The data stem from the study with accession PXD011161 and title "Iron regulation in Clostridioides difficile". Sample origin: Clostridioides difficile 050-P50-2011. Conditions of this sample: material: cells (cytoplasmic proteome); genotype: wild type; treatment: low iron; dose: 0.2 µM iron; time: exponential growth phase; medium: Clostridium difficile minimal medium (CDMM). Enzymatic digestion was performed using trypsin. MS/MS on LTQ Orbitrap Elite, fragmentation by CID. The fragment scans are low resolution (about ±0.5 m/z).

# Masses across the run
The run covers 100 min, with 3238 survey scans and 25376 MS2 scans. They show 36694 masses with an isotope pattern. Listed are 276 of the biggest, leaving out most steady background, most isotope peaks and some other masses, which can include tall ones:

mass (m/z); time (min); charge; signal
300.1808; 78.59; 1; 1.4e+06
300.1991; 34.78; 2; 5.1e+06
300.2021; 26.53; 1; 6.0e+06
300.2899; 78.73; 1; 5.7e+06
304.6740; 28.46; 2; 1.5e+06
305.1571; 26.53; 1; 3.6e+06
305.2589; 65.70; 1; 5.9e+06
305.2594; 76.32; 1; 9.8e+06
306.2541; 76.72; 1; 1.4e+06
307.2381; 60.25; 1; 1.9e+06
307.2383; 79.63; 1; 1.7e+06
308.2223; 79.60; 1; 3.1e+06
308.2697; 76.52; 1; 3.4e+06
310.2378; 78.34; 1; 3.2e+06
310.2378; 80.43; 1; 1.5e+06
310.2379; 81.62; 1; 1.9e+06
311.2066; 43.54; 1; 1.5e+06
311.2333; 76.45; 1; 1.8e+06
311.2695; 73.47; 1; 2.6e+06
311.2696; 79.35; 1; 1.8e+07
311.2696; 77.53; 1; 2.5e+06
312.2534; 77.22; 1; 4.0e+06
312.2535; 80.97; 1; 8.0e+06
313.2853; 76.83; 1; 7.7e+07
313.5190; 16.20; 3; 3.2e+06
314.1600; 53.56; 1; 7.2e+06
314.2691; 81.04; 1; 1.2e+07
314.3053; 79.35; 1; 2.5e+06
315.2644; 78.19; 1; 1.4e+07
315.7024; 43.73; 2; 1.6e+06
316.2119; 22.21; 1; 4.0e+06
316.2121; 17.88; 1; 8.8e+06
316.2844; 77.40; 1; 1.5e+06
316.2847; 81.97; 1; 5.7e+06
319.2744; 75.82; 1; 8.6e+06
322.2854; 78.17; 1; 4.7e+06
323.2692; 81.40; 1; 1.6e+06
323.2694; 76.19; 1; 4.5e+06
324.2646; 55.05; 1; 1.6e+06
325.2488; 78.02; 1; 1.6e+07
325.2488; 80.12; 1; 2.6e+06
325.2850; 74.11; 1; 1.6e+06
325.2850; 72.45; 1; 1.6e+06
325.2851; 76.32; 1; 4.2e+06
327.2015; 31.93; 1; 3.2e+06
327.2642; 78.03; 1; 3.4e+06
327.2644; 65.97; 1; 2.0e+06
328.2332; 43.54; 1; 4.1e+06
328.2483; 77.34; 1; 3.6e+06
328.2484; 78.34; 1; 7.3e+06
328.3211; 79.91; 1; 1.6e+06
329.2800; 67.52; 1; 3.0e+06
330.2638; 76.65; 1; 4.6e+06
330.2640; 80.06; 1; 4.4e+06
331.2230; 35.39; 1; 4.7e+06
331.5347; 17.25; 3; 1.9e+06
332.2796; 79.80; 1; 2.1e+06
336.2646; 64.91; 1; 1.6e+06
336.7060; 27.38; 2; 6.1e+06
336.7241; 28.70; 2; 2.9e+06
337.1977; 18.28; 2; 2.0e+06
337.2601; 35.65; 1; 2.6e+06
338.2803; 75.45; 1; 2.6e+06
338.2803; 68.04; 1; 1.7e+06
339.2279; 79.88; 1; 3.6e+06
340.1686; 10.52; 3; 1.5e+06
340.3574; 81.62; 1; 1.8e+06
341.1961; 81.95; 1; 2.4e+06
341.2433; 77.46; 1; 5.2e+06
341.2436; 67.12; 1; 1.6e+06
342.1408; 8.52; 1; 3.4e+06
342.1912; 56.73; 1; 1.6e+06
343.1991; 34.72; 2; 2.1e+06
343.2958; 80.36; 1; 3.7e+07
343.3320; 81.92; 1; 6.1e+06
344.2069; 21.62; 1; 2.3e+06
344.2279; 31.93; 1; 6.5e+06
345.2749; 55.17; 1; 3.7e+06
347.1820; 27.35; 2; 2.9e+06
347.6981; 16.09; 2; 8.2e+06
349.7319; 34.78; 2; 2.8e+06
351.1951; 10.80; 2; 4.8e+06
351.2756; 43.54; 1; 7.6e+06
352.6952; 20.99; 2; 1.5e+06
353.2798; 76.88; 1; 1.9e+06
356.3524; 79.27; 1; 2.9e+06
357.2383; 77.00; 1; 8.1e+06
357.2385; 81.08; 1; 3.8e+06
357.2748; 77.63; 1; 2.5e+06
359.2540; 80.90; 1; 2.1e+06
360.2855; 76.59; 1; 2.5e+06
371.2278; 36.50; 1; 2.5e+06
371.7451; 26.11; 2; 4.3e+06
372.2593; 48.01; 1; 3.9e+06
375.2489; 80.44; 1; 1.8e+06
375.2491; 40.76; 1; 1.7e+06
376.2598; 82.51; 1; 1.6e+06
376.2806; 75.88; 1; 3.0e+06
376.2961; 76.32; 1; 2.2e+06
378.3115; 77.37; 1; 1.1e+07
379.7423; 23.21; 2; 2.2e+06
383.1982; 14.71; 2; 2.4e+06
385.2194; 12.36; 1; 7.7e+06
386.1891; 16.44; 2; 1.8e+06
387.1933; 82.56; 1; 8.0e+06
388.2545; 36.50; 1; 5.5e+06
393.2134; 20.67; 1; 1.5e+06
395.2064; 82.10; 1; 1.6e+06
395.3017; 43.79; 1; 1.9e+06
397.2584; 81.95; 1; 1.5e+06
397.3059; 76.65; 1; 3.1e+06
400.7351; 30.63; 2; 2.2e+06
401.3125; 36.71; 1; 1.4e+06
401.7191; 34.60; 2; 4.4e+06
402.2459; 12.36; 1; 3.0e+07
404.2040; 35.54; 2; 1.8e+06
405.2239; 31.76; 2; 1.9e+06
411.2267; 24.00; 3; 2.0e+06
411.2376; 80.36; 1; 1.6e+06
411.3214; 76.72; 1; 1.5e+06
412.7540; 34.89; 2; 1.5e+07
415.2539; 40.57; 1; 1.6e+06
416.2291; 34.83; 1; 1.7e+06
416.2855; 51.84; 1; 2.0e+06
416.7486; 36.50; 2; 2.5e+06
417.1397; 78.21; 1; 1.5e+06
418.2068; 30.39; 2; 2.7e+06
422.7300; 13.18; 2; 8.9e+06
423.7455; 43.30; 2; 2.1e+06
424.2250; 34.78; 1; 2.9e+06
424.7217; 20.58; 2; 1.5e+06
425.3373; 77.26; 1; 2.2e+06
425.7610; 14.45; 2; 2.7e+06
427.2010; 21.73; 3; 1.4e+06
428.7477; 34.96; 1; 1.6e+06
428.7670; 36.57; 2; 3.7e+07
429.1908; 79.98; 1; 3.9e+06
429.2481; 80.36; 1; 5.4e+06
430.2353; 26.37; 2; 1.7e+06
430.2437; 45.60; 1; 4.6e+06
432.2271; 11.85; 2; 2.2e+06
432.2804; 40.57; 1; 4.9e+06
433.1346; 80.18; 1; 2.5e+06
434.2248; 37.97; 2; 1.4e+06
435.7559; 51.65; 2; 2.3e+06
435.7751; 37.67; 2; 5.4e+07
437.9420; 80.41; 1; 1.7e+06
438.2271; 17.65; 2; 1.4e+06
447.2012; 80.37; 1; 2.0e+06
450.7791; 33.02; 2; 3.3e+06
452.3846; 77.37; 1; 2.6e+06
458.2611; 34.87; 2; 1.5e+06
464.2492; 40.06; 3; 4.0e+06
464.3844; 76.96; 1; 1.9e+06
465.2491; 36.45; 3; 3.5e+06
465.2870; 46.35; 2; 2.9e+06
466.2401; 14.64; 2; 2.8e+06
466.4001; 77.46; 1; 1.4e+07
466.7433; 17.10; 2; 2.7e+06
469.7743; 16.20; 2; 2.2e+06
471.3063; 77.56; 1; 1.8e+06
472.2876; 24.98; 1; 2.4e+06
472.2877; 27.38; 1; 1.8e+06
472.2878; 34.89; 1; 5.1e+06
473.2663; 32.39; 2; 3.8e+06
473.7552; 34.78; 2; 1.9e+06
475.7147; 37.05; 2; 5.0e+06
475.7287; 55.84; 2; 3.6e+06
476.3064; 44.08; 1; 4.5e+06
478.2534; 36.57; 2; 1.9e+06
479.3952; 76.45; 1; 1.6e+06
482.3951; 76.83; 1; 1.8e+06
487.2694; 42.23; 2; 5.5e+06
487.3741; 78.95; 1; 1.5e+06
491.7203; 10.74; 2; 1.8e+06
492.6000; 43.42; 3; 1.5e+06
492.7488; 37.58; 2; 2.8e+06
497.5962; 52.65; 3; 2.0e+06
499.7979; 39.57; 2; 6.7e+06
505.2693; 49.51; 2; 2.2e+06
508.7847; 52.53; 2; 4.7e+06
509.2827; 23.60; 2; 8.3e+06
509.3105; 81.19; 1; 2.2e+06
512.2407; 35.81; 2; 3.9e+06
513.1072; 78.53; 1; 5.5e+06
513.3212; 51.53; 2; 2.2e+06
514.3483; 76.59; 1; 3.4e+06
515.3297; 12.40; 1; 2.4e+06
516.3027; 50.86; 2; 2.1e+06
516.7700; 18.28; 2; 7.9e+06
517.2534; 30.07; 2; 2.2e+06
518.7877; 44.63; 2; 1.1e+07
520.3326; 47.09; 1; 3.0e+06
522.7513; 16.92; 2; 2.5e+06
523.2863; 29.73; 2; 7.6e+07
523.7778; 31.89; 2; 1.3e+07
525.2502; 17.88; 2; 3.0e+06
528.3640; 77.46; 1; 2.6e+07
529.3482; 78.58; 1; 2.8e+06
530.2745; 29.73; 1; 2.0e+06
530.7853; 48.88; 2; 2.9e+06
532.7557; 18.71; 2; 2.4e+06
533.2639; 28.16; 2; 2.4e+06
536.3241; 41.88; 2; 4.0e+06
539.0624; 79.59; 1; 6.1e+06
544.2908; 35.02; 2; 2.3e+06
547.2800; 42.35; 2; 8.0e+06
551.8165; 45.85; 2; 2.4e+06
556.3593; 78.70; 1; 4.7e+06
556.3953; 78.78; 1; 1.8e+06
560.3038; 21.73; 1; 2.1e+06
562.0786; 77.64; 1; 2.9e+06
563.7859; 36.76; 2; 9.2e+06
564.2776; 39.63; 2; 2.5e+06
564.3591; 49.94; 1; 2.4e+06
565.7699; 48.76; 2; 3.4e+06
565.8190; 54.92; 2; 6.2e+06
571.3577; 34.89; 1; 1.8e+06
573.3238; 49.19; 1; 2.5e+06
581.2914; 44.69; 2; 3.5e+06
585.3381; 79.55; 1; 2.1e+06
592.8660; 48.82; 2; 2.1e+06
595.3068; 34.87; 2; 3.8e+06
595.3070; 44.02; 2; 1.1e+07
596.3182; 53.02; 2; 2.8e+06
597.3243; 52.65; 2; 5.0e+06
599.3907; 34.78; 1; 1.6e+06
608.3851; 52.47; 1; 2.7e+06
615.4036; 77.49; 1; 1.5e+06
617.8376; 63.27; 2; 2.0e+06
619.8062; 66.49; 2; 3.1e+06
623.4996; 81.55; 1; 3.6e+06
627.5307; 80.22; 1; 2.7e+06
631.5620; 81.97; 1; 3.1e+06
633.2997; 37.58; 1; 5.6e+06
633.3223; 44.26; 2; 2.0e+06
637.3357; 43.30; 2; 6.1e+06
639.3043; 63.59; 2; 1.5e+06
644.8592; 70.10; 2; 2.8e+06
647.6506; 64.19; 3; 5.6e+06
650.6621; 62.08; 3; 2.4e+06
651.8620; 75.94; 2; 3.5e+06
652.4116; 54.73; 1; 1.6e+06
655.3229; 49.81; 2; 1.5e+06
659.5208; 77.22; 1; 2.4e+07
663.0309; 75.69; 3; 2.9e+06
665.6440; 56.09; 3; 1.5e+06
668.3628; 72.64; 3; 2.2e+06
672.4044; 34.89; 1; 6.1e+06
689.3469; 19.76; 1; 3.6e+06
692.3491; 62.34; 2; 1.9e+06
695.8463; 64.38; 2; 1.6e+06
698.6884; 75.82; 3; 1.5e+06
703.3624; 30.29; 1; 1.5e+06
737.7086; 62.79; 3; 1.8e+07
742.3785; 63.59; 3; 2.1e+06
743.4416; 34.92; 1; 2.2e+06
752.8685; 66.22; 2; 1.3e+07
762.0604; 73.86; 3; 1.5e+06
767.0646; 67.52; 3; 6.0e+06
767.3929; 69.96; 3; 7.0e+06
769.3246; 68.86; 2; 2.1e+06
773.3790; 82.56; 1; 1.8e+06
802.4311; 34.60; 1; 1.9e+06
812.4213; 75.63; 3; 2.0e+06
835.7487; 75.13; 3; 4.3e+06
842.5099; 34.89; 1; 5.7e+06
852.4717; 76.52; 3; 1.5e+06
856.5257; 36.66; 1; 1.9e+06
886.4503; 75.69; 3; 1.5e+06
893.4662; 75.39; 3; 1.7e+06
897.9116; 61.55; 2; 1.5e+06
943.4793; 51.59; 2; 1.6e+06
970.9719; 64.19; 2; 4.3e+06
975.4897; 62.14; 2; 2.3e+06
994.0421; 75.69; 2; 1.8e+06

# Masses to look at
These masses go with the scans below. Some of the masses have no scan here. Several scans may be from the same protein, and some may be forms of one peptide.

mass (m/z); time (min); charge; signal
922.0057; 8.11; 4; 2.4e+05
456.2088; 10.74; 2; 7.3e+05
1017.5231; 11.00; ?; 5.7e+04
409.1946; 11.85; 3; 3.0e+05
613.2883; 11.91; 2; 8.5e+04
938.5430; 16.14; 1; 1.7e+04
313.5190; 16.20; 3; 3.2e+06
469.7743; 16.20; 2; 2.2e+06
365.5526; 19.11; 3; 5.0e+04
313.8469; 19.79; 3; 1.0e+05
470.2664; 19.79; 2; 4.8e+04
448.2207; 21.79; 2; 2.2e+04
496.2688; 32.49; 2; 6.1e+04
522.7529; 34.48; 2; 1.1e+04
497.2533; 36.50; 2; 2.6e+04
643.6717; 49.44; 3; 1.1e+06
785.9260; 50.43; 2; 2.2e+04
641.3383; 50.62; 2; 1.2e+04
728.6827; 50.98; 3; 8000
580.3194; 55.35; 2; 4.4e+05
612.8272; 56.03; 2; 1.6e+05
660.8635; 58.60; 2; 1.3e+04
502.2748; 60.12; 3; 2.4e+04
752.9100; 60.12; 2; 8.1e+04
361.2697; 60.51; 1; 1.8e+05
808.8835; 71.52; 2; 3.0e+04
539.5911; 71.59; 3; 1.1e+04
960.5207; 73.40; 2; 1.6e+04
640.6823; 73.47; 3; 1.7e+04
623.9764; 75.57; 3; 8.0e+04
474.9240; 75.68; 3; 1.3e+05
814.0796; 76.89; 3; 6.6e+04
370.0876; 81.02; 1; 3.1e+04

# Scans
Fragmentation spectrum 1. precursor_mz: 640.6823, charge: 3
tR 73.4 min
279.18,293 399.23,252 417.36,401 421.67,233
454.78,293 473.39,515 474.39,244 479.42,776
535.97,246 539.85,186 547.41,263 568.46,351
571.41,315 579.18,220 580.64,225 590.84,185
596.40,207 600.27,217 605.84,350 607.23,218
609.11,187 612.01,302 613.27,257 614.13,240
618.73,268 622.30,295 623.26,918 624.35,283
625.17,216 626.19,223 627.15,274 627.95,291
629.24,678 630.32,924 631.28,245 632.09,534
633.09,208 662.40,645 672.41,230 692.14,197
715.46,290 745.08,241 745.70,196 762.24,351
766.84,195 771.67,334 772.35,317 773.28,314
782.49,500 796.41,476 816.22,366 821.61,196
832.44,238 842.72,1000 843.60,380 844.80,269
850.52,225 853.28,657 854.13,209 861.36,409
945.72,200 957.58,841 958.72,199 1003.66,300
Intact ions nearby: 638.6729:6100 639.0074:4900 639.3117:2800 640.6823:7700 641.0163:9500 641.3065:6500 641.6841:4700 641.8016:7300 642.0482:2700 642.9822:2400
Top candidate: NTYIGITSIDPVVLESAK (0.99)
Protein: ABC transporter permease subunit (KRQ00_003661, A0A9P3YT40)
Peak identities:
- y5, 547.41
- y8, 842.72
- y9, 957.58
- y9 2+, 479.42
- y10 2+, 535.97
- y12 2+, 630.32
- y15 2+, 771.67
- y16 2+, 853.28
- b6, 662.40
- b8, 850.52
- b10 2+, 539.85
- b8-H2O, 832.44
- b9-H2O 2+, 473.39
- y8 iso1, 843.60
- y9 iso1, 958.72

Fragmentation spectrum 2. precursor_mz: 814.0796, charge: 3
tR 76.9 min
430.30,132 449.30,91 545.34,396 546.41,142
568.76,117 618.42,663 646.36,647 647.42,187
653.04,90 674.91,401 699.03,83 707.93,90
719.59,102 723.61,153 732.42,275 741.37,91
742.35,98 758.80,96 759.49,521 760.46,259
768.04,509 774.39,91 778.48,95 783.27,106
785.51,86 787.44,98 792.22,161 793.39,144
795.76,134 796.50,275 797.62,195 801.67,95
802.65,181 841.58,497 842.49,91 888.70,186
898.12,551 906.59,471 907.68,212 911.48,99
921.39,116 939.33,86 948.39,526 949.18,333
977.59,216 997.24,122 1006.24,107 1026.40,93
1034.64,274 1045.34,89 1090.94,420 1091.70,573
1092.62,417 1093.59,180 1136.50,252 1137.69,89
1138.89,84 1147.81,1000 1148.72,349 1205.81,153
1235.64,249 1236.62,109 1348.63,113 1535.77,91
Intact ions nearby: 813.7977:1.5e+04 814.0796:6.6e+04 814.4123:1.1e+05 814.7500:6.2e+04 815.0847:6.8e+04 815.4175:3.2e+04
Top candidate: YTALDNNESQVIDAFLTDGLIK (0.99)
Protein: ABC transporter permease subunit (KRQ00_003661, A0A9P3YT40)
Peak identities:
- y4, 430.30
- y5, 545.34
- y6, 646.36
- y7, 759.49
- y8, 906.59
- y9, 977.59
- y10, 1092.62
- y11, 1205.81
- y12 2+, 653.04
- b4, 449.30
- b8, 921.39
- b10, 1136.50
- b11, 1235.64
- b11 2+, 618.42
- b12, 1348.63
- b12 2+, 674.91
- b13 2+, 732.42
- b14 2+, 768.04
- b15 2+, 841.58
- b16 2+, 898.12
- b17 2+, 948.39
- b18 2+, 1006.24
- b19 2+, 1034.64
- b20 2+, 1090.94
- b21 2+, 1147.81
- y13-H2O 2+, 707.93
- b7-H2O, 774.39
- y17 2+ or b17-H2O 2+, 939.33
- y5 iso1, 546.41
- y6 iso1, 647.42
- y8 iso1, 907.68
- y10 iso1, 1093.59
- b10 iso1, 1137.69
- b11 iso1, 1236.62

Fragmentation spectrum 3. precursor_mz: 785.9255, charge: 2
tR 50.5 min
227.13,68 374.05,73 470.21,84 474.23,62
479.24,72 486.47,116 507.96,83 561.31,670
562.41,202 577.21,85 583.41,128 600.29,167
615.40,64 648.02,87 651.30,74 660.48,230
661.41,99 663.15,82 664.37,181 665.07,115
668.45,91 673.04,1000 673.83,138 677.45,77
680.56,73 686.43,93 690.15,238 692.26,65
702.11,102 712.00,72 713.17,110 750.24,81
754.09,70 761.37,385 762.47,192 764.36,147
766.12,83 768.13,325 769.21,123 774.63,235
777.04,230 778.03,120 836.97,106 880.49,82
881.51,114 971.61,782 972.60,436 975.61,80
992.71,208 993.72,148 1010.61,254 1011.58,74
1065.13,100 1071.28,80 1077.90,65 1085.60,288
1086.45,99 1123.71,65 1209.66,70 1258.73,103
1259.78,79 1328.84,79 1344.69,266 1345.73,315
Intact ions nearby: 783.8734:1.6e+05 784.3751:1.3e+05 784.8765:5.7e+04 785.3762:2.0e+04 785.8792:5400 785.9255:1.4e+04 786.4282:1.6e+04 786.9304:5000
Top candidate: IISGDNPITVSEVAR (0.99)
Protein: Cation-transporting ATPase (SAMEA1402399_02369, A0AB74QCN1)
Peak identities:
- y4, 474.23
- y5, 561.31
- y6, 660.48
- y7, 761.37
- y9, 971.61
- y10, 1085.60
- y13, 1344.69
- y13 2+, 673.04
- b2, 227.13
- b6, 600.29
- b10, 1010.61
- b6-NH3, 583.41
- b12-NH3, 1209.66
- y9 2+ or b5, 486.47
- prec-H2O 2+, 777.04
- y5 iso1, 562.41
- y6 iso1, 661.41
- y7 iso1, 762.47
- y9 iso1, 972.60
- b10 iso1, 1011.58
- y10 iso1, 1086.45

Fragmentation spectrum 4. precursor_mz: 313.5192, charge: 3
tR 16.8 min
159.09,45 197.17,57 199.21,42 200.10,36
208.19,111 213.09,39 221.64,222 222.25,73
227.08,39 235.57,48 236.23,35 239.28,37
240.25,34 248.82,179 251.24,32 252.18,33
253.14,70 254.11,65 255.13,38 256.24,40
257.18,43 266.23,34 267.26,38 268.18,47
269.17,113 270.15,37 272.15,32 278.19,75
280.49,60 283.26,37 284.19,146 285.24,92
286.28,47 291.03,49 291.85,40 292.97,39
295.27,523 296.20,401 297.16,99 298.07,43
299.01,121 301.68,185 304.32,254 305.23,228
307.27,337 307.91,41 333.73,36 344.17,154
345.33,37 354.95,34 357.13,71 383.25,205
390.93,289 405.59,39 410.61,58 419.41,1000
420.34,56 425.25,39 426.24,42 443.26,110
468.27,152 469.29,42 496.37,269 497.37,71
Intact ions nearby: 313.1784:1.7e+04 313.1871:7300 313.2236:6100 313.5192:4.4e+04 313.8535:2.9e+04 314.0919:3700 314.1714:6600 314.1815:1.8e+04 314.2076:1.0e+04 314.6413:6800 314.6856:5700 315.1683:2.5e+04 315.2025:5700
Top candidate: TGNAVLVHK (0.99)
Protein: PTS system mannose/fructose/sorbose transporter subunit IIC (agaC, A0AAX3H3R3)
Peak identities:
- y2, 284.19
- y3, 383.25
- y4, 496.37
- y4 2+, 248.82
- y7 2+, 390.93
- y8 2+, 419.41
- b2, 159.09
- b4, 344.17
- b5, 443.26
- y4 iso1, 497.37

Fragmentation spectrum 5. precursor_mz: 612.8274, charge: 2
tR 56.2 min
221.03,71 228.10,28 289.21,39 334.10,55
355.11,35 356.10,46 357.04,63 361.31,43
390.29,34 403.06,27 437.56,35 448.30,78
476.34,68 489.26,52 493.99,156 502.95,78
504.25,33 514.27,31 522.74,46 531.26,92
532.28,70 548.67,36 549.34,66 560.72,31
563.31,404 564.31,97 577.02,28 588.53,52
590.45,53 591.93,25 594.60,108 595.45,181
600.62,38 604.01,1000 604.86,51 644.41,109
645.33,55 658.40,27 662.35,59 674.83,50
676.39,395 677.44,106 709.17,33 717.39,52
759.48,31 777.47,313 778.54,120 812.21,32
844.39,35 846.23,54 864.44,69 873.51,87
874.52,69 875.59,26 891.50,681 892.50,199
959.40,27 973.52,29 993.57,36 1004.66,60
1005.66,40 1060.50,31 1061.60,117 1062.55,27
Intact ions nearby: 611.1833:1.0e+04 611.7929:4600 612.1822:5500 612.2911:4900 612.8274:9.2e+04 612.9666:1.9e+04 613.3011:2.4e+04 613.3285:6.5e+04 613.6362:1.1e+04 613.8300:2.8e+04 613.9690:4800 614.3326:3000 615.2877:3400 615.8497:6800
Top candidate: YGINTISDLTK (0.99)
Protein: ABC transporter permease subunit (KRQ00_003661, A0A9P3YT40)
Peak identities:
- y3, 361.31
- y4, 476.34
- y5, 563.31
- y6, 676.39
- y7, 777.47
- y8, 891.50
- y9, 1004.66
- y10, 1061.60
- b2, 221.03
- b4, 448.30
- b5, 549.34
- b6, 662.35
- b8, 864.44
- y6-H2O, 658.40
- y7-H2O, 759.48
- y8-H2O, 873.51
- y9-H2O 2+, 493.99
- b5-H2O, 531.26
- b6-H2O, 644.41
- b10-H2O, 1060.50
- prec-H2O 2+, 604.01
- y5 iso1, 564.31
- y6 iso1, 677.44
- y7 iso1, 778.54
- y8 iso1, 892.50
- y9 iso1, 1005.66
- y10 iso1, 1062.55

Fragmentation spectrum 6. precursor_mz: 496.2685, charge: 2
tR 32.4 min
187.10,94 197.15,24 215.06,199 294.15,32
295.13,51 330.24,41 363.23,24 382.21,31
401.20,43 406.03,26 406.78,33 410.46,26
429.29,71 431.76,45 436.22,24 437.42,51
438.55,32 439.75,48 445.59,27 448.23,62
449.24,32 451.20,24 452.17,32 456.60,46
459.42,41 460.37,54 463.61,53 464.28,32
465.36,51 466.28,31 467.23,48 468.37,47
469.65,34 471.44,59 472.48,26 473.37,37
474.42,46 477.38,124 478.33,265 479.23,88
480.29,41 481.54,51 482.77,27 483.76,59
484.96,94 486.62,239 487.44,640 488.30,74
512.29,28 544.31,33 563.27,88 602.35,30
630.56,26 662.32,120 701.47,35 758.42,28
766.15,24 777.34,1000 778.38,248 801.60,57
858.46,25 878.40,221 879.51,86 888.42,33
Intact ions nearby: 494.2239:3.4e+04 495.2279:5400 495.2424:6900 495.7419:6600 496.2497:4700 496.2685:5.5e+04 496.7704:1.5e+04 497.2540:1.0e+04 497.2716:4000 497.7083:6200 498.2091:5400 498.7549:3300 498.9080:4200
Top candidate: ITDVDTLSK (0.99)
Protein: Glutamate 2,3-aminomutase (eam, Q185C5)
Peak identities:
- y4, 448.23
- y5, 563.27
- y6, 662.32
- y7, 777.34
- y8, 878.40
- b2, 215.06
- b4, 429.29
- b5, 544.31
- b7, 758.42
- b2-H2O, 197.15
- a2, 187.10
- a4, 401.20
- prec-H2O 2+, 487.44
- y7 iso1, 778.38
- y8 iso1, 879.51

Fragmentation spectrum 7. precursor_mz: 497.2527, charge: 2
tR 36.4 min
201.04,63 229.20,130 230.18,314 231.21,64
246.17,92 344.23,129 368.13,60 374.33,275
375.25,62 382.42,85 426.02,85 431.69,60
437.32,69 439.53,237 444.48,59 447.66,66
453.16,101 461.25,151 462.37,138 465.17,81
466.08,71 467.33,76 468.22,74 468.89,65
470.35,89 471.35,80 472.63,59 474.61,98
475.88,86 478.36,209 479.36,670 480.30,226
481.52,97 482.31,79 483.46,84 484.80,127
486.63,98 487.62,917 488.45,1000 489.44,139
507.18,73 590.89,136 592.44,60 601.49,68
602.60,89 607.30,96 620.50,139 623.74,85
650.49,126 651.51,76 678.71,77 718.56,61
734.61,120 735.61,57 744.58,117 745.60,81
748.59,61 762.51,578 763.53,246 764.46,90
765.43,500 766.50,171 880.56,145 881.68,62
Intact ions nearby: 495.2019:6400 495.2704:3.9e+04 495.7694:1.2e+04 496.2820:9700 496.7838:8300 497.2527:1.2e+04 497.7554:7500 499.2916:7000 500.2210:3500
Top candidate: IDDYIQAR (0.99)
Protein: Glutamate 2,3-aminomutase (eam, Q185C5)
Peak identities:
- y2, 246.17
- y3, 374.33
- y5, 650.49
- y6, 765.43
- y7, 880.56
- b2, 229.20
- b3, 344.23
- b4, 507.18
- b5, 620.50
- y4-NH3, 470.35
- a4, 479.36
- a5, 592.44
- prec-H2O 2+, 488.45
- y3 iso1, 375.25
- y6 iso1, 766.50
- y7 iso1, 881.68

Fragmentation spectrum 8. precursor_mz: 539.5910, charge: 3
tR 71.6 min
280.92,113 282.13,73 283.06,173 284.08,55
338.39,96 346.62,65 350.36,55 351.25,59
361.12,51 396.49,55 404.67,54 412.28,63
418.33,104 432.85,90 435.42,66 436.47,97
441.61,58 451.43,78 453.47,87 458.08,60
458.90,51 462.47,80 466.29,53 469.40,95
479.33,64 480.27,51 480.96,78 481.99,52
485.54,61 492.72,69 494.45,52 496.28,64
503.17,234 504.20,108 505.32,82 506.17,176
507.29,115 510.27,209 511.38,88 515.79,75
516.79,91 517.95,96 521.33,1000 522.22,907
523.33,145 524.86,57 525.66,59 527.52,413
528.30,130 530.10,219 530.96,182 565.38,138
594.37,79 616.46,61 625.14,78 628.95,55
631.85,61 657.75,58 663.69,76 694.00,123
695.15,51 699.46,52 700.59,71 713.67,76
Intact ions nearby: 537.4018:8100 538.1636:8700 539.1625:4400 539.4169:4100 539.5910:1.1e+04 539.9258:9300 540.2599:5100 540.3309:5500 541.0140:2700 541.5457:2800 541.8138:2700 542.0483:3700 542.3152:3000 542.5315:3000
Top candidate: EFTFSPTLEFENR (0.90)
Protein: ABC transporter permease subunit (KRQ00_003661, A0A9P3YT40)
Peak identities:
- y3, 418.33
- y4, 565.38
- b8-H2O 2+, 453.47
- b9-H2O 2+, 517.95

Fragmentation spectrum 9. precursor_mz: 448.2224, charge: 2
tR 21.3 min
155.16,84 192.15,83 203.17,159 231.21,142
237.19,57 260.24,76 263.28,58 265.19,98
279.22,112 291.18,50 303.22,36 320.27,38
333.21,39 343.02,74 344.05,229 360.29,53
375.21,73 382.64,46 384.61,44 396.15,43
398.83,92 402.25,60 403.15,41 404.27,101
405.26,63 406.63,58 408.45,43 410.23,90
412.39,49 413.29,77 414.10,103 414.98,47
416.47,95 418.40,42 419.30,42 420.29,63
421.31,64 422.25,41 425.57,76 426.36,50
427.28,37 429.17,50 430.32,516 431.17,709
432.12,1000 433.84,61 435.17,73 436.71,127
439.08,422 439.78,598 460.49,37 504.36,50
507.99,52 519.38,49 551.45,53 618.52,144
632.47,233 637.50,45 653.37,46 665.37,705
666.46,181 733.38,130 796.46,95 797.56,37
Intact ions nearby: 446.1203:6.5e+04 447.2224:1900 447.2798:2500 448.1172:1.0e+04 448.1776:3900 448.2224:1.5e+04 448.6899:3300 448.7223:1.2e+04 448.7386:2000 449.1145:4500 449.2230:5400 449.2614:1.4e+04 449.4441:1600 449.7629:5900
Top candidate: VMNM[Oxidation]LSGK (0.95)
Protein: ABC transporter permease subunit (KRQ00_003661, A0A9P3YT40)
Peak identities:
- y3, 291.18
- y4, 404.27
- y5, 551.45
- y6, 665.37
- y7, 796.46
- y7 2+, 398.83
- b2, 231.21
- a2, 203.17
- prec-H2O 2+, 439.08
- y6 iso1, 666.46
- y7 iso1, 797.56

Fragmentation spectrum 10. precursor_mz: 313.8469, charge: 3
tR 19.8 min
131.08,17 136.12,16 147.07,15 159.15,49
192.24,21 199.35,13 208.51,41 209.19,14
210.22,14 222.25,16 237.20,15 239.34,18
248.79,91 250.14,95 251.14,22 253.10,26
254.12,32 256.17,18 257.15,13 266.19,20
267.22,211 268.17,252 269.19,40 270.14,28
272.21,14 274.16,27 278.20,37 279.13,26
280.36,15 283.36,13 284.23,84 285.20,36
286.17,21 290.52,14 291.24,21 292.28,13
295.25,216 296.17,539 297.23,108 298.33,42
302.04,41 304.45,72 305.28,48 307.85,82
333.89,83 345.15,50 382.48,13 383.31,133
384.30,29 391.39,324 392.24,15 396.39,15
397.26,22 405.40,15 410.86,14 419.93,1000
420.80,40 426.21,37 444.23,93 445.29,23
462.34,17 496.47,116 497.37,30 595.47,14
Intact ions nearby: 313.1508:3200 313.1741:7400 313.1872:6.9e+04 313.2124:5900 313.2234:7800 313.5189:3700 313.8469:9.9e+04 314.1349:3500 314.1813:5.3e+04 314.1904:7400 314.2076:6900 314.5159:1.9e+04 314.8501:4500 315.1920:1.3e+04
Against scan 4, this peptide measures about 0.98 Da heavier. The peaks in common include scan 4's b2, y2, y3, y4, y4 2+ and y7 2+.
Top candidate: TGN[Deamidated]AVLVHK (0.99)
Protein: PTS system mannose/fructose/sorbose transporter subunit IIC (agaC, A0AAX3H3R3)
Peak identities:
- y2, 284.23
- y3, 383.31
- y4, 496.47
- y4 2+, 248.79
- y6 2+, 333.89
- y7 2+, 391.39
- y8 2+, 419.93
- b2, 159.15
- b3, 274.16
- b4, 345.15
- b5, 444.23
- b8 2+, 397.26
- y2-NH3, 267.22
- b5-H2O, 426.21
- prec-H2O 3+, 307.85
- y3 iso1, 384.30
- b5 iso1, 445.29
- y4 iso1, 497.37

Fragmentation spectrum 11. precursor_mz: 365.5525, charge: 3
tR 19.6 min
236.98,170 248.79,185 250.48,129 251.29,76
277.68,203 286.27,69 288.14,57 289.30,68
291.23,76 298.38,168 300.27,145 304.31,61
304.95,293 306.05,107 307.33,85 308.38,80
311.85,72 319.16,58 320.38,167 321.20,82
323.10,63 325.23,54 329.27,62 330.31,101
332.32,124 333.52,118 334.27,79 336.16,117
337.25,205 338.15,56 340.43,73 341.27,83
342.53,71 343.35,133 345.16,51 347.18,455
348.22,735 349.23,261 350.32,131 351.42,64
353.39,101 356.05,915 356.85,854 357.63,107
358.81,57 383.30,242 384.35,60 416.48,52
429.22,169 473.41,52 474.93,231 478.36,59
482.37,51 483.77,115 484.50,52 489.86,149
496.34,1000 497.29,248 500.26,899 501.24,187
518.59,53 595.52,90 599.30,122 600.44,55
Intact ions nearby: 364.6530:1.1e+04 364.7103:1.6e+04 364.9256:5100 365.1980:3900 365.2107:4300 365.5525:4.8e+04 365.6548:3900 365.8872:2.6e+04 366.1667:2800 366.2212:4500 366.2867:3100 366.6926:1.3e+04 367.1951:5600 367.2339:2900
Relative to scan 4, this peptide measures about 156.10 Da heavier. Recurring here: scan 4's y3 and y4. Moved by the same mass: that scan's b4 to 500.26 (b5 here), b5 to 599.30 (b6 here).
Top candidate: RTGNAVLVHK (0.95)
Protein: PTS system mannose/fructose/sorbose transporter subunit IIC (agaC, A0AAX3H3R3)
Peak identities:
- y3, 383.30
- y4, 496.34
- y5, 595.52
- y5 2+, 298.38
- b4, 429.22
- b5, 500.26
- b6, 599.30
- b6 2+, 300.27
- b9 2+, 474.93
- y3 iso1, 384.35
- y4 iso1, 497.29
- b5 iso1, 501.24
- b6 iso1, 600.44

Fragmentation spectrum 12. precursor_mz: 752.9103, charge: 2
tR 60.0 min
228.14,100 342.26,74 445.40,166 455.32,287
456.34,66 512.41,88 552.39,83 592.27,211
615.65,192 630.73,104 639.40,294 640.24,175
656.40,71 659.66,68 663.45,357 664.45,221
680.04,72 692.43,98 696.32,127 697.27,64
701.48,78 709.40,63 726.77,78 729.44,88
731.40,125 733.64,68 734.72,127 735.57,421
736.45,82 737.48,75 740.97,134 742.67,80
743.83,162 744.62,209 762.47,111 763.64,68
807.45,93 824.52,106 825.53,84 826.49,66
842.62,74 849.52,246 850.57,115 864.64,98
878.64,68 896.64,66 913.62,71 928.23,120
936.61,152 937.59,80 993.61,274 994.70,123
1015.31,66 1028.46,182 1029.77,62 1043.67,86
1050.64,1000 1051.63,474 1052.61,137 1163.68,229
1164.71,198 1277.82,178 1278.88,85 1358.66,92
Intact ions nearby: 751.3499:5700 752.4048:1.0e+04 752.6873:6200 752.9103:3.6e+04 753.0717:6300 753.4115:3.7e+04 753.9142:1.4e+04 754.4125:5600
Top candidate: NLNLGGSSVAFNAIK (0.99)
Protein: ABC transporter permease subunit (KRQ00_003661, A0A9P3YT40)
Peak identities:
- y4, 445.40
- y5, 592.27
- y6, 663.45
- y7, 762.47
- y8, 849.52
- y9, 936.61
- y10, 993.61
- y11, 1050.64
- y12, 1163.68
- y13, 1277.82
- b2, 228.14
- b3, 342.26
- b4, 455.32
- b5, 512.41
- b7, 656.40
- b9, 842.62
- b10, 913.62
- b14, 1358.66
- b6-NH3, 552.39
- b9-H2O, 824.52
- b10-NH3, 896.64
- b11-NH3, 1043.67
- b7-NH3 or y13 2+, 639.40
- prec-H2O 2+, 743.83
- b4 iso1, 456.34
- y7 iso1, 763.64
- y8 iso1, 850.57
- y9 iso1, 937.59
- y10 iso1, 994.70
- y11 iso1, 1051.63
- y12 iso1, 1164.71
- y13 iso1, 1278.88

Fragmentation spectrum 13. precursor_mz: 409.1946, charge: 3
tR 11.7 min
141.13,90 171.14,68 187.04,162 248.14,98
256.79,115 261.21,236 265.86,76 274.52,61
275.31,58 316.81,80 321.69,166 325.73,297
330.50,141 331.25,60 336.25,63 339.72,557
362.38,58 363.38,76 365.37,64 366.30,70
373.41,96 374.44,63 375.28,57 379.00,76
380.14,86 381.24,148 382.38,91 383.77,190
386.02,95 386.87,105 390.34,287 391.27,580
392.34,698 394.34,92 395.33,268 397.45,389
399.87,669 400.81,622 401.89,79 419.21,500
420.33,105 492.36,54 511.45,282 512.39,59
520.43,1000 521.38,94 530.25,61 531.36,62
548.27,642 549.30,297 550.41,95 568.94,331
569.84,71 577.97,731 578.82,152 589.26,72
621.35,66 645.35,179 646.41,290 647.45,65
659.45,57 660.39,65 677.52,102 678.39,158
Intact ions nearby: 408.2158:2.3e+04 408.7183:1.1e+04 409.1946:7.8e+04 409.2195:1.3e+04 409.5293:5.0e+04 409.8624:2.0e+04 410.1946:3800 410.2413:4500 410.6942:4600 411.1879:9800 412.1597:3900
Top candidate: ADKYAEEGNTK (0.99)
Protein: PTS system mannose/fructose/sorbose transporter subunit IIC (agaC, A0AAX3H3R3)
Peak identities:
- y2, 248.14
- y4, 419.21
- y5, 548.27
- y9 2+, 520.43
- y10 2+, 577.97
- b2, 187.04
- b6, 678.39
- y5-H2O, 530.25
- b7-H2O 2+, 395.33
- y4 iso1, 420.33

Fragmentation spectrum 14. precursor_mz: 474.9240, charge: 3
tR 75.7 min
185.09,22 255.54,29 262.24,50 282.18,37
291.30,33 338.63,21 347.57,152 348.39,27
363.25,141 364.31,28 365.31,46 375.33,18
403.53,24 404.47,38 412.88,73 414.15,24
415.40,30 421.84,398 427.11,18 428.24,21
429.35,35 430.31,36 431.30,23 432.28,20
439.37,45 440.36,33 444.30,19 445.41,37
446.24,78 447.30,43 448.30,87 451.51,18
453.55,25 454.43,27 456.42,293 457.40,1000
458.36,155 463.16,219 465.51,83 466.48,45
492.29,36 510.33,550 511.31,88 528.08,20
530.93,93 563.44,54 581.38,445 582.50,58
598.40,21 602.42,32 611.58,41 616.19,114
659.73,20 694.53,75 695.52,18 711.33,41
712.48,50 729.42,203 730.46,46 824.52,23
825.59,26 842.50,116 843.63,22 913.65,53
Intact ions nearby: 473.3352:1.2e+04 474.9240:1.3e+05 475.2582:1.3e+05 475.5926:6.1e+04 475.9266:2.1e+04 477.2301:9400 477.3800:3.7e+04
Top candidate: NSTEALLLAFTSR (0.99)
Protein: L-cystine uptake protein TcyP (BN1095_620125, A0A069B0L2)
Peak identities:
- y2, 262.24
- y3, 363.25
- y4, 510.33
- y5, 581.38
- y6, 694.53
- y6 2+, 347.57
- y7 2+, 404.47
- y11 2+, 611.58
- b7, 729.42
- b7 2+, 365.31
- b8, 842.50
- b8 2+, 421.84
- b9, 913.65
- b9 2+, 457.40
- b10 2+, 530.93
- y4-H2O, 492.29
- y5-H2O, 563.44
- b2-NH3, 185.09
- b8-H2O, 824.52
- b9-H2O 2+, 448.30
- y3 iso1, 364.31
- y4 iso1, 511.31
- y5 iso1, 582.50
- y6 iso1, 695.52
- b7 iso1, 730.46
- b8 iso1, 843.63

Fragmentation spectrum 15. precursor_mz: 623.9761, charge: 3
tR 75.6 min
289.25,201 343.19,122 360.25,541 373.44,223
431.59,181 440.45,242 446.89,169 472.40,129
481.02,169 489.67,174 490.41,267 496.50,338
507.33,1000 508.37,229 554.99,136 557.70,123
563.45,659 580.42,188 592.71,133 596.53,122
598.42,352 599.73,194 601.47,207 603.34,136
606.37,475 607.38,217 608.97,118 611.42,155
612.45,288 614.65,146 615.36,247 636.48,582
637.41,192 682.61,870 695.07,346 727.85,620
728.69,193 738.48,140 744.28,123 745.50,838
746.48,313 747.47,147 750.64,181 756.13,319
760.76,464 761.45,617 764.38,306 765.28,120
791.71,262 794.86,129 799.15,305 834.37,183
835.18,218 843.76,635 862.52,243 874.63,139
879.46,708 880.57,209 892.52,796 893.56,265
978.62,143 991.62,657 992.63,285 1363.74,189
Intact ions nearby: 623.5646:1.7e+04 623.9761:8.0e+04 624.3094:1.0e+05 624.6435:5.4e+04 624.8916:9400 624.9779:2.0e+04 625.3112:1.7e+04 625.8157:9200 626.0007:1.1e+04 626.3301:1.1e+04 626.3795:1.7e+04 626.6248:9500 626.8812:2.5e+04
Top candidate: LAGEGGLFFVDQEFANR (0.99)
Protein: Ferritin (ftnA, A0AAX3H215)
Peak identities:
- y2, 289.25
- y3, 360.25
- y4, 507.33
- y5, 636.48
- y6, 764.38
- y7, 879.46
- y7 2+, 440.45
- y8, 978.62
- y8 2+, 489.67
- y9 2+, 563.45
- y13 2+, 750.64
- y15 2+, 843.76
- b7, 598.42
- b8, 745.50
- b8 2+, 373.44
- b9, 892.52
- b9 2+, 446.89
- b10, 991.62
- b10 2+, 496.50
- b13, 1363.74
- b13 2+, 682.61
- b14 2+, 756.13
- b15 2+, 791.71
- b7-H2O, 580.42
- b12-H2O 2+, 608.97
- y3-NH3 or a4, 343.19
- y4 iso1, 508.37
- y5 iso1, 637.41
- b8 iso1, 746.48
- y6 iso1, 765.28
- y7 iso1, 880.57
- b9 iso1, 893.56
- b10 iso1, 992.63

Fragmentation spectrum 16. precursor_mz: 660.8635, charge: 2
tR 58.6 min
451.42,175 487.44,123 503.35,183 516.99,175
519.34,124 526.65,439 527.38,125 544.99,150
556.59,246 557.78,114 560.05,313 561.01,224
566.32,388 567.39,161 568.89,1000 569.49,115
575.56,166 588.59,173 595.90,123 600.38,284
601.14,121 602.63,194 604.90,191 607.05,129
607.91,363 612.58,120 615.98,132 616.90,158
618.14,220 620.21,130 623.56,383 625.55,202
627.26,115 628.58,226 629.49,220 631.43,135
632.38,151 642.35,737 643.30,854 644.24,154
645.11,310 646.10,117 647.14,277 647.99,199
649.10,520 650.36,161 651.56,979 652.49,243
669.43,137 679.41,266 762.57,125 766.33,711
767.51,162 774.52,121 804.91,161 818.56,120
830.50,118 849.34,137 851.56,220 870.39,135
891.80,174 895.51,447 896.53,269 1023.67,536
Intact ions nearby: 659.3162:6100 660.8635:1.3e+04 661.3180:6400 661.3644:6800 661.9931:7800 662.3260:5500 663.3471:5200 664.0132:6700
Top candidate: AIIQESIDYIR (0.99)
Protein: Glutamate 2,3-aminomutase (eam, Q185C5)
Peak identities:
- y3, 451.42
- y4, 566.32
- y5, 679.41
- y6, 766.33
- y7, 895.51
- y8, 1023.67
- y9 2+, 568.89
- y10 2+, 625.55
- b6, 642.35
- b8, 870.39
- prec-H2O 2+, 651.56
- y4 iso1, 567.39
- y6 iso1, 767.51
- y7 iso1, 896.53

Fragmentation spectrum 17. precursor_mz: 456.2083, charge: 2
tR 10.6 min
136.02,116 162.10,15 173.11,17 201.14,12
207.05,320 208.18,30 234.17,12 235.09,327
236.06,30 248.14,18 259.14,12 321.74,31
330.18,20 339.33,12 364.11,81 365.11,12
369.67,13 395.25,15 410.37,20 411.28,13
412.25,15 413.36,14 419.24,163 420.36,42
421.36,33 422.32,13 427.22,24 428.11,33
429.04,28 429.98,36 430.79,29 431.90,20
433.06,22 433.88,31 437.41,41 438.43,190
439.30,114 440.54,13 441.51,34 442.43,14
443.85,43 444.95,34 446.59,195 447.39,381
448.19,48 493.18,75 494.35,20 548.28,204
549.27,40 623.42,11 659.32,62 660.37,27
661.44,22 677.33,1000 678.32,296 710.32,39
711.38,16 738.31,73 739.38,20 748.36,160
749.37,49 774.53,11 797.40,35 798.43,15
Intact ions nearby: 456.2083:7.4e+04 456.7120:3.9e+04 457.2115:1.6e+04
Against scan 13, the neutral mass is about 314.16 Da lighter. Recurring here: scan 13's y4 and y5. Shifted by that mass: scan 13's b6 to 364.11 (b3 here).
Top candidate: YAEEGNTK (0.99)
Protein: PTS system mannose/fructose/sorbose transporter subunit IIC (agaC, A0AAX3H3R3)
Peak identities:
- y4, 419.24
- y5, 548.28
- y6, 677.33
- y7, 748.36
- b2, 235.09
- b3, 364.11
- b4, 493.18
- y6-H2O, 659.32
- a2, 207.05
- prec-H2O 2+, 447.39
- b3 iso1, 365.11
- y4 iso1, 420.36
- b4 iso1, 494.35
- y5 iso1, 549.27
- y6 iso1, 678.32
- y7 iso1, 749.37

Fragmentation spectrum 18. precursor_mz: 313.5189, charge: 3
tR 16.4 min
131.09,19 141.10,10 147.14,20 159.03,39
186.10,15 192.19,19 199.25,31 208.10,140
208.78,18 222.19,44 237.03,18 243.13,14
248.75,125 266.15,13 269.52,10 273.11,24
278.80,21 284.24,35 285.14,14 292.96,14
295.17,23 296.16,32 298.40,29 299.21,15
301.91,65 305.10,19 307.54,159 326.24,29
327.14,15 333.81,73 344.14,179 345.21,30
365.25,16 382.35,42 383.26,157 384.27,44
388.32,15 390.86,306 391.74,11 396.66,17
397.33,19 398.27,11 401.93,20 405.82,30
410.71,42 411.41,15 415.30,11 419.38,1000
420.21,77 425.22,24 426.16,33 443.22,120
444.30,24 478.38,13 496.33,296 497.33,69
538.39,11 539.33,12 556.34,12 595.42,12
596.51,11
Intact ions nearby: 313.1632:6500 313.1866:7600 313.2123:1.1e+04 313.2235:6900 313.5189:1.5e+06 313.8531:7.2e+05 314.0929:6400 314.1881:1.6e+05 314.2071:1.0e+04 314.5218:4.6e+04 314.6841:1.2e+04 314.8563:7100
The same precursor as scan 4 and at about the same time. The peaks in common include scan 4's b4, b5, y2, y3, y4, y4 2+, y7 2+ and y8 2+.
Top candidate: TGNAVLVHK (0.99)
Protein: PTS system mannose/fructose/sorbose transporter subunit IIC (agaC, A0AAX3H3R3)
Peak identities:
- y1, 147.14
- y2, 284.24
- y3, 383.26
- y4, 496.33
- y4 2+, 248.75
- y5 2+, 298.40
- y6 2+, 333.81
- y7 2+, 390.86
- y8 2+, 419.38
- b2, 159.03
- b3, 273.11
- b4, 344.14
- b5, 443.22
- b6 2+, 278.80
- b5-H2O, 425.22
- b5-NH3, 426.16
- prec-H2O 3+, 307.54
- y3 iso1, 384.27
- b5 iso1, 444.30
- y4 iso1, 497.33

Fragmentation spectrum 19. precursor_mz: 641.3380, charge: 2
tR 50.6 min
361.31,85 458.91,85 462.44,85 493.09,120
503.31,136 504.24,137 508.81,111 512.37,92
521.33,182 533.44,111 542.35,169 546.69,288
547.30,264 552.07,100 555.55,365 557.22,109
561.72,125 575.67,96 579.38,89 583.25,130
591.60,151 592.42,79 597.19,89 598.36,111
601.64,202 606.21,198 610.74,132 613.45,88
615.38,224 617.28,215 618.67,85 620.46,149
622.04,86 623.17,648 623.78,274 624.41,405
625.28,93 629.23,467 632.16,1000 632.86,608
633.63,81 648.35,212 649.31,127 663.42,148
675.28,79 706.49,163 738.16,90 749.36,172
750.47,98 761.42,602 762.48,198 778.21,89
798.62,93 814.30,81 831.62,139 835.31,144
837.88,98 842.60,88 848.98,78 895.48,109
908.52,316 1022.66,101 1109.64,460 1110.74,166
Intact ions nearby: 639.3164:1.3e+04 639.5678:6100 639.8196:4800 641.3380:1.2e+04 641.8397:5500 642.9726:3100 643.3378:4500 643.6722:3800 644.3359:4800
Top candidate: TASNFIDATTLK (0.99)
Protein: Cation-transporting ATPase (SAMEA1402399_02369, A0AB74QCN1)
Peak identities:
- y3, 361.31
- y4, 462.44
- y5, 533.44
- y6, 648.35
- y7, 761.42
- y8, 908.52
- y10, 1109.64
- y10 2+, 555.55
- b5, 521.33
- b7, 749.36
- b5-NH3, 504.24
- b6-NH3, 617.28
- prec-H2O 2+, 632.16
- b7 iso1, 750.47
- y7 iso1, 762.48
- y10 iso1, 1110.74

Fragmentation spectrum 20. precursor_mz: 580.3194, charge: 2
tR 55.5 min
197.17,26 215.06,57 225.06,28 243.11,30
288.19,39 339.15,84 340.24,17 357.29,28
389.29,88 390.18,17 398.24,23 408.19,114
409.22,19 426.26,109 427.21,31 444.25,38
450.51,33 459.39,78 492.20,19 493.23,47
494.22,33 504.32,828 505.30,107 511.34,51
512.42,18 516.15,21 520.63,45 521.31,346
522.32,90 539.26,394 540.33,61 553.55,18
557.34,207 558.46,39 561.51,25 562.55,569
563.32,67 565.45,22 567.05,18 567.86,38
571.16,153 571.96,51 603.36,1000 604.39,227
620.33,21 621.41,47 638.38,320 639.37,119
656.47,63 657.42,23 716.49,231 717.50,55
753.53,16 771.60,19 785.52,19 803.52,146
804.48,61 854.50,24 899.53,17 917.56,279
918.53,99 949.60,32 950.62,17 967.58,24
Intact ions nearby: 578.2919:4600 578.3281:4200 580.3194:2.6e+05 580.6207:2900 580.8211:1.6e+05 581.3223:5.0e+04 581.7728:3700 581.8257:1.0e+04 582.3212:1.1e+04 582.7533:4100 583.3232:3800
Top candidate: EINSLVDTLR (0.99)
Protein: L-cystine uptake protein TcyP (BN1095_620125, A0A069B0L2)
Peak identities:
- y2, 288.19
- y3, 389.29
- y4, 504.32
- y5, 603.36
- y6, 716.49
- y7, 803.52
- y8, 917.56
- y8 2+, 459.39
- b2, 243.11
- b3, 357.29
- b4, 444.25
- b5, 557.34
- b6, 656.47
- y7-H2O, 785.52
- y8-H2O, 899.53
- b3-H2O, 339.15
- b4-H2O, 426.26
- b5-H2O, 539.26
- b6-H2O, 638.38
- b8-H2O, 854.50
- b9-H2O, 967.58
- prec-H2O 2+, 571.16
- y3 iso1, 390.18
- y4 iso1, 505.30
- b5 iso1, 558.46
- y5 iso1, 604.39
- b6 iso1, 657.42
- y6 iso1, 717.50
- y7 iso1, 804.48
- y8 iso1, 918.53

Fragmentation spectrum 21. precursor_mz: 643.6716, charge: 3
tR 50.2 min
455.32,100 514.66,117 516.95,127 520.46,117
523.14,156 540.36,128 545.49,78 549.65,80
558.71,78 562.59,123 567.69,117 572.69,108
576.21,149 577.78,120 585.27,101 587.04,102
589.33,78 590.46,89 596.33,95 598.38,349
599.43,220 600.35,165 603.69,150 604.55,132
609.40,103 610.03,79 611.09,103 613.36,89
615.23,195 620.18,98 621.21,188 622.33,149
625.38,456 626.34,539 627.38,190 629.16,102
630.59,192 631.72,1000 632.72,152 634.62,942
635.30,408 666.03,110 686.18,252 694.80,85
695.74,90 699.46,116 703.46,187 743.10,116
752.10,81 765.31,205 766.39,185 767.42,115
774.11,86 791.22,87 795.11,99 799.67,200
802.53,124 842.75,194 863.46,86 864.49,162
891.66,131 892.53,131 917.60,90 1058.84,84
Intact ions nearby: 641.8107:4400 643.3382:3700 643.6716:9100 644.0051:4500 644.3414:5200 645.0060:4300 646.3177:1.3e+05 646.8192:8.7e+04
Top candidate: no reliable match

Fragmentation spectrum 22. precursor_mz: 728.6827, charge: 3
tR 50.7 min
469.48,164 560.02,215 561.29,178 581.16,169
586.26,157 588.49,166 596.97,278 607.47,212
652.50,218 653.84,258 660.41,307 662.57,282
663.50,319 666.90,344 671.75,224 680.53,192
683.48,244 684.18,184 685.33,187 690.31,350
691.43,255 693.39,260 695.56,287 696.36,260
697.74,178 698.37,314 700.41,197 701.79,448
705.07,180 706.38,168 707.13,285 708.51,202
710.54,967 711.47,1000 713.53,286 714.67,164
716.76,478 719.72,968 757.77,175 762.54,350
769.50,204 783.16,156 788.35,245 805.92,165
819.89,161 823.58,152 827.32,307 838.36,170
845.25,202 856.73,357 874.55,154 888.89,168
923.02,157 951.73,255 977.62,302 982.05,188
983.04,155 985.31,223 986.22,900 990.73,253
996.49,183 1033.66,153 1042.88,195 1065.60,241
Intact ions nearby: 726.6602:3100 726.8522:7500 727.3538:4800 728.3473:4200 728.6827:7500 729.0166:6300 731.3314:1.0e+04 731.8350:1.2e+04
Top candidate: VNEETM[Oxidation]RELNYQVDELGK isolated at M+1 (0.99)
Protein: ABC transporter permease subunit (KRQ00_003661, A0A9P3YT40)
Peak identities:
- y5, 561.29
- y6, 660.41
- y7, 788.35
- y9, 1065.60
- y13 2+, 805.92
- y14 2+, 856.73
- b9 2+, 560.02
- b11 2+, 698.37
- b12 2+, 762.54
- b16 2+, 990.73

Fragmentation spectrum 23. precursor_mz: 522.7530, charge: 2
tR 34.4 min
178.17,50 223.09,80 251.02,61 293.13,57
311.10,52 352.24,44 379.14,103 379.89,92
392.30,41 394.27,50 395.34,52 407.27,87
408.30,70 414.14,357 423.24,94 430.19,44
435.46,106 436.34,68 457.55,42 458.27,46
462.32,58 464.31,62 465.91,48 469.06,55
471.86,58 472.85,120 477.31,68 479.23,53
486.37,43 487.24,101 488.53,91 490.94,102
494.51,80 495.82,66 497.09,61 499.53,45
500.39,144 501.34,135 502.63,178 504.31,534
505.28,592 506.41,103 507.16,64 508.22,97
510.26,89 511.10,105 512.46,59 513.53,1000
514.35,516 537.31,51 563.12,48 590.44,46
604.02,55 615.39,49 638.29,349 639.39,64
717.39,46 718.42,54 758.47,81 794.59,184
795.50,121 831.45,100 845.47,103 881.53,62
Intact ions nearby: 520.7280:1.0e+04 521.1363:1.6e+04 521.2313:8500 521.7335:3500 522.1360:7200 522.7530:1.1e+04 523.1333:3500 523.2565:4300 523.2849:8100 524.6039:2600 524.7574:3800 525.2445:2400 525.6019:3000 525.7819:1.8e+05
Top candidate: YSGVTFENK (0.30)
Protein: Cation-transporting ATPase (SAMEA1402399_02369, A0AB74QCN1), if the peptide is right
Peak identities:
- y4, 537.31
- y5, 638.29
- y7, 794.59
- b2, 251.02
- b4, 407.27
- b5, 508.22
- a2, 223.09
- a4, 379.14
- prec-H2O 2+, 513.53
- y5 iso1, 639.39
- y7 iso1, 795.50

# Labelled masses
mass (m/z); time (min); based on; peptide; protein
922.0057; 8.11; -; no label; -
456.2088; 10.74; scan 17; YAEEGNTK; agaC
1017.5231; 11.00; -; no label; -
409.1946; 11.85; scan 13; ADKYAEEGNTK; agaC
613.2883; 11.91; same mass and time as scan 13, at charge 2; ADKYAEEGNTK; agaC
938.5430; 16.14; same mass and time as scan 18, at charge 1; TGNAVLVHK; agaC
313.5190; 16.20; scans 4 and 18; TGNAVLVHK; agaC
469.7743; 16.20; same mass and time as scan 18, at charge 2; TGNAVLVHK; agaC
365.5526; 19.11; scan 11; RTGNAVLVHK; agaC
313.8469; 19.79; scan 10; TGN[Deamidated]AVLVHK; agaC
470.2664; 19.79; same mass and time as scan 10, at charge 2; TGN[Deamidated]AVLVHK; agaC
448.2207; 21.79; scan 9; VMNM[Oxidation]LSGK; ABC transporter permease subunit (A0A9P3YT40)
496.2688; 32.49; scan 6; ITDVDTLSK; eam
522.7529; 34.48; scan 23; YSGVTFENK (only a guess); Cation-transporting ATPase (A0AB74QCN1), if the peptide is right
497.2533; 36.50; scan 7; IDDYIQAR; eam
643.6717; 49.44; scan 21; no label; -
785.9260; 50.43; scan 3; IISGDNPITVSEVAR; Cation-transporting ATPase (A0AB74QCN1)
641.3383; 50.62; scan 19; TASNFIDATTLK; Cation-transporting ATPase (A0AB74QCN1)
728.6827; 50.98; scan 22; VNEETM[Oxidation]RELNYQVDELGK isolated at M+1; ABC transporter permease subunit (A0A9P3YT40)
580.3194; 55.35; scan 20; EINSLVDTLR; L-cystine uptake protein TcyP (A0A069B0L2)
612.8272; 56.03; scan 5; YGINTISDLTK; ABC transporter permease subunit (A0A9P3YT40)
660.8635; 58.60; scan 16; AIIQESIDYIR; eam
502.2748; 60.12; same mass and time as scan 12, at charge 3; NLNLGGSSVAFNAIK; ABC transporter permease subunit (A0A9P3YT40)
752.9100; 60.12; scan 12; NLNLGGSSVAFNAIK; ABC transporter permease subunit (A0A9P3YT40)
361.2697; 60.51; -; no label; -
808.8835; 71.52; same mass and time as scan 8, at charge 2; EFTFSPTLEFENR; ABC transporter permease subunit (A0A9P3YT40)
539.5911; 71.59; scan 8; EFTFSPTLEFENR; ABC transporter permease subunit (A0A9P3YT40)
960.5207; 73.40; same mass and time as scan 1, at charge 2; NTYIGITSIDPVVLESAK; ABC transporter permease subunit (A0A9P3YT40)
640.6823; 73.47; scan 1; NTYIGITSIDPVVLESAK; ABC transporter permease subunit (A0A9P3YT40)
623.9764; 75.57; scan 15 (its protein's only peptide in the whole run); LAGEGGLFFVDQEFANR; ftnA (rests on one peptide)
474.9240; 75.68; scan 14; NSTEALLLAFTSR; L-cystine uptake protein TcyP (A0A069B0L2)
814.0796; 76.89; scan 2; YTALDNNESQVIDAFLTDGLIK; ABC transporter permease subunit (A0A9P3YT40)
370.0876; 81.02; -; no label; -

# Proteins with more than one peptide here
- Scans 1, 2, 5, 8, 9, 12 and 22: 7 peptides of ABC transporter permease subunit (KRQ00_003661, A0A9P3YT40). These scans cover residues 99-116, 281-295, 363-373, 377-389, 416-437 and 474-499 of its 515 residues.
- Scans 3 and 19: 2 peptides of Cation-transporting ATPase (SAMEA1402399_02369, A0AB74QCN1). These scans cover residues 466-480 and 486-497 of its 785 residues. Scan 23 may belong here too.
- Scans 4, 10, 11, 13, 17 and 18: 4 peptides of PTS system mannose/fructose/sorbose transporter subunit IIC (agaC, A0AAX3H3R3). These scans cover residues 115-135 of its 251 residues.
- Scans 6, 7 and 16: 3 peptides of Glutamate 2,3-aminomutase (eam, Q185C5). These scans cover residues 19-26, 68-76 and 187-197 of its 422 residues.
- Scans 14 and 20: 2 peptides of L-cystine uptake protein TcyP (BN1095_620125, A0A069B0L2). These scans cover residues 165-174 and 298-310 of its 470 residues.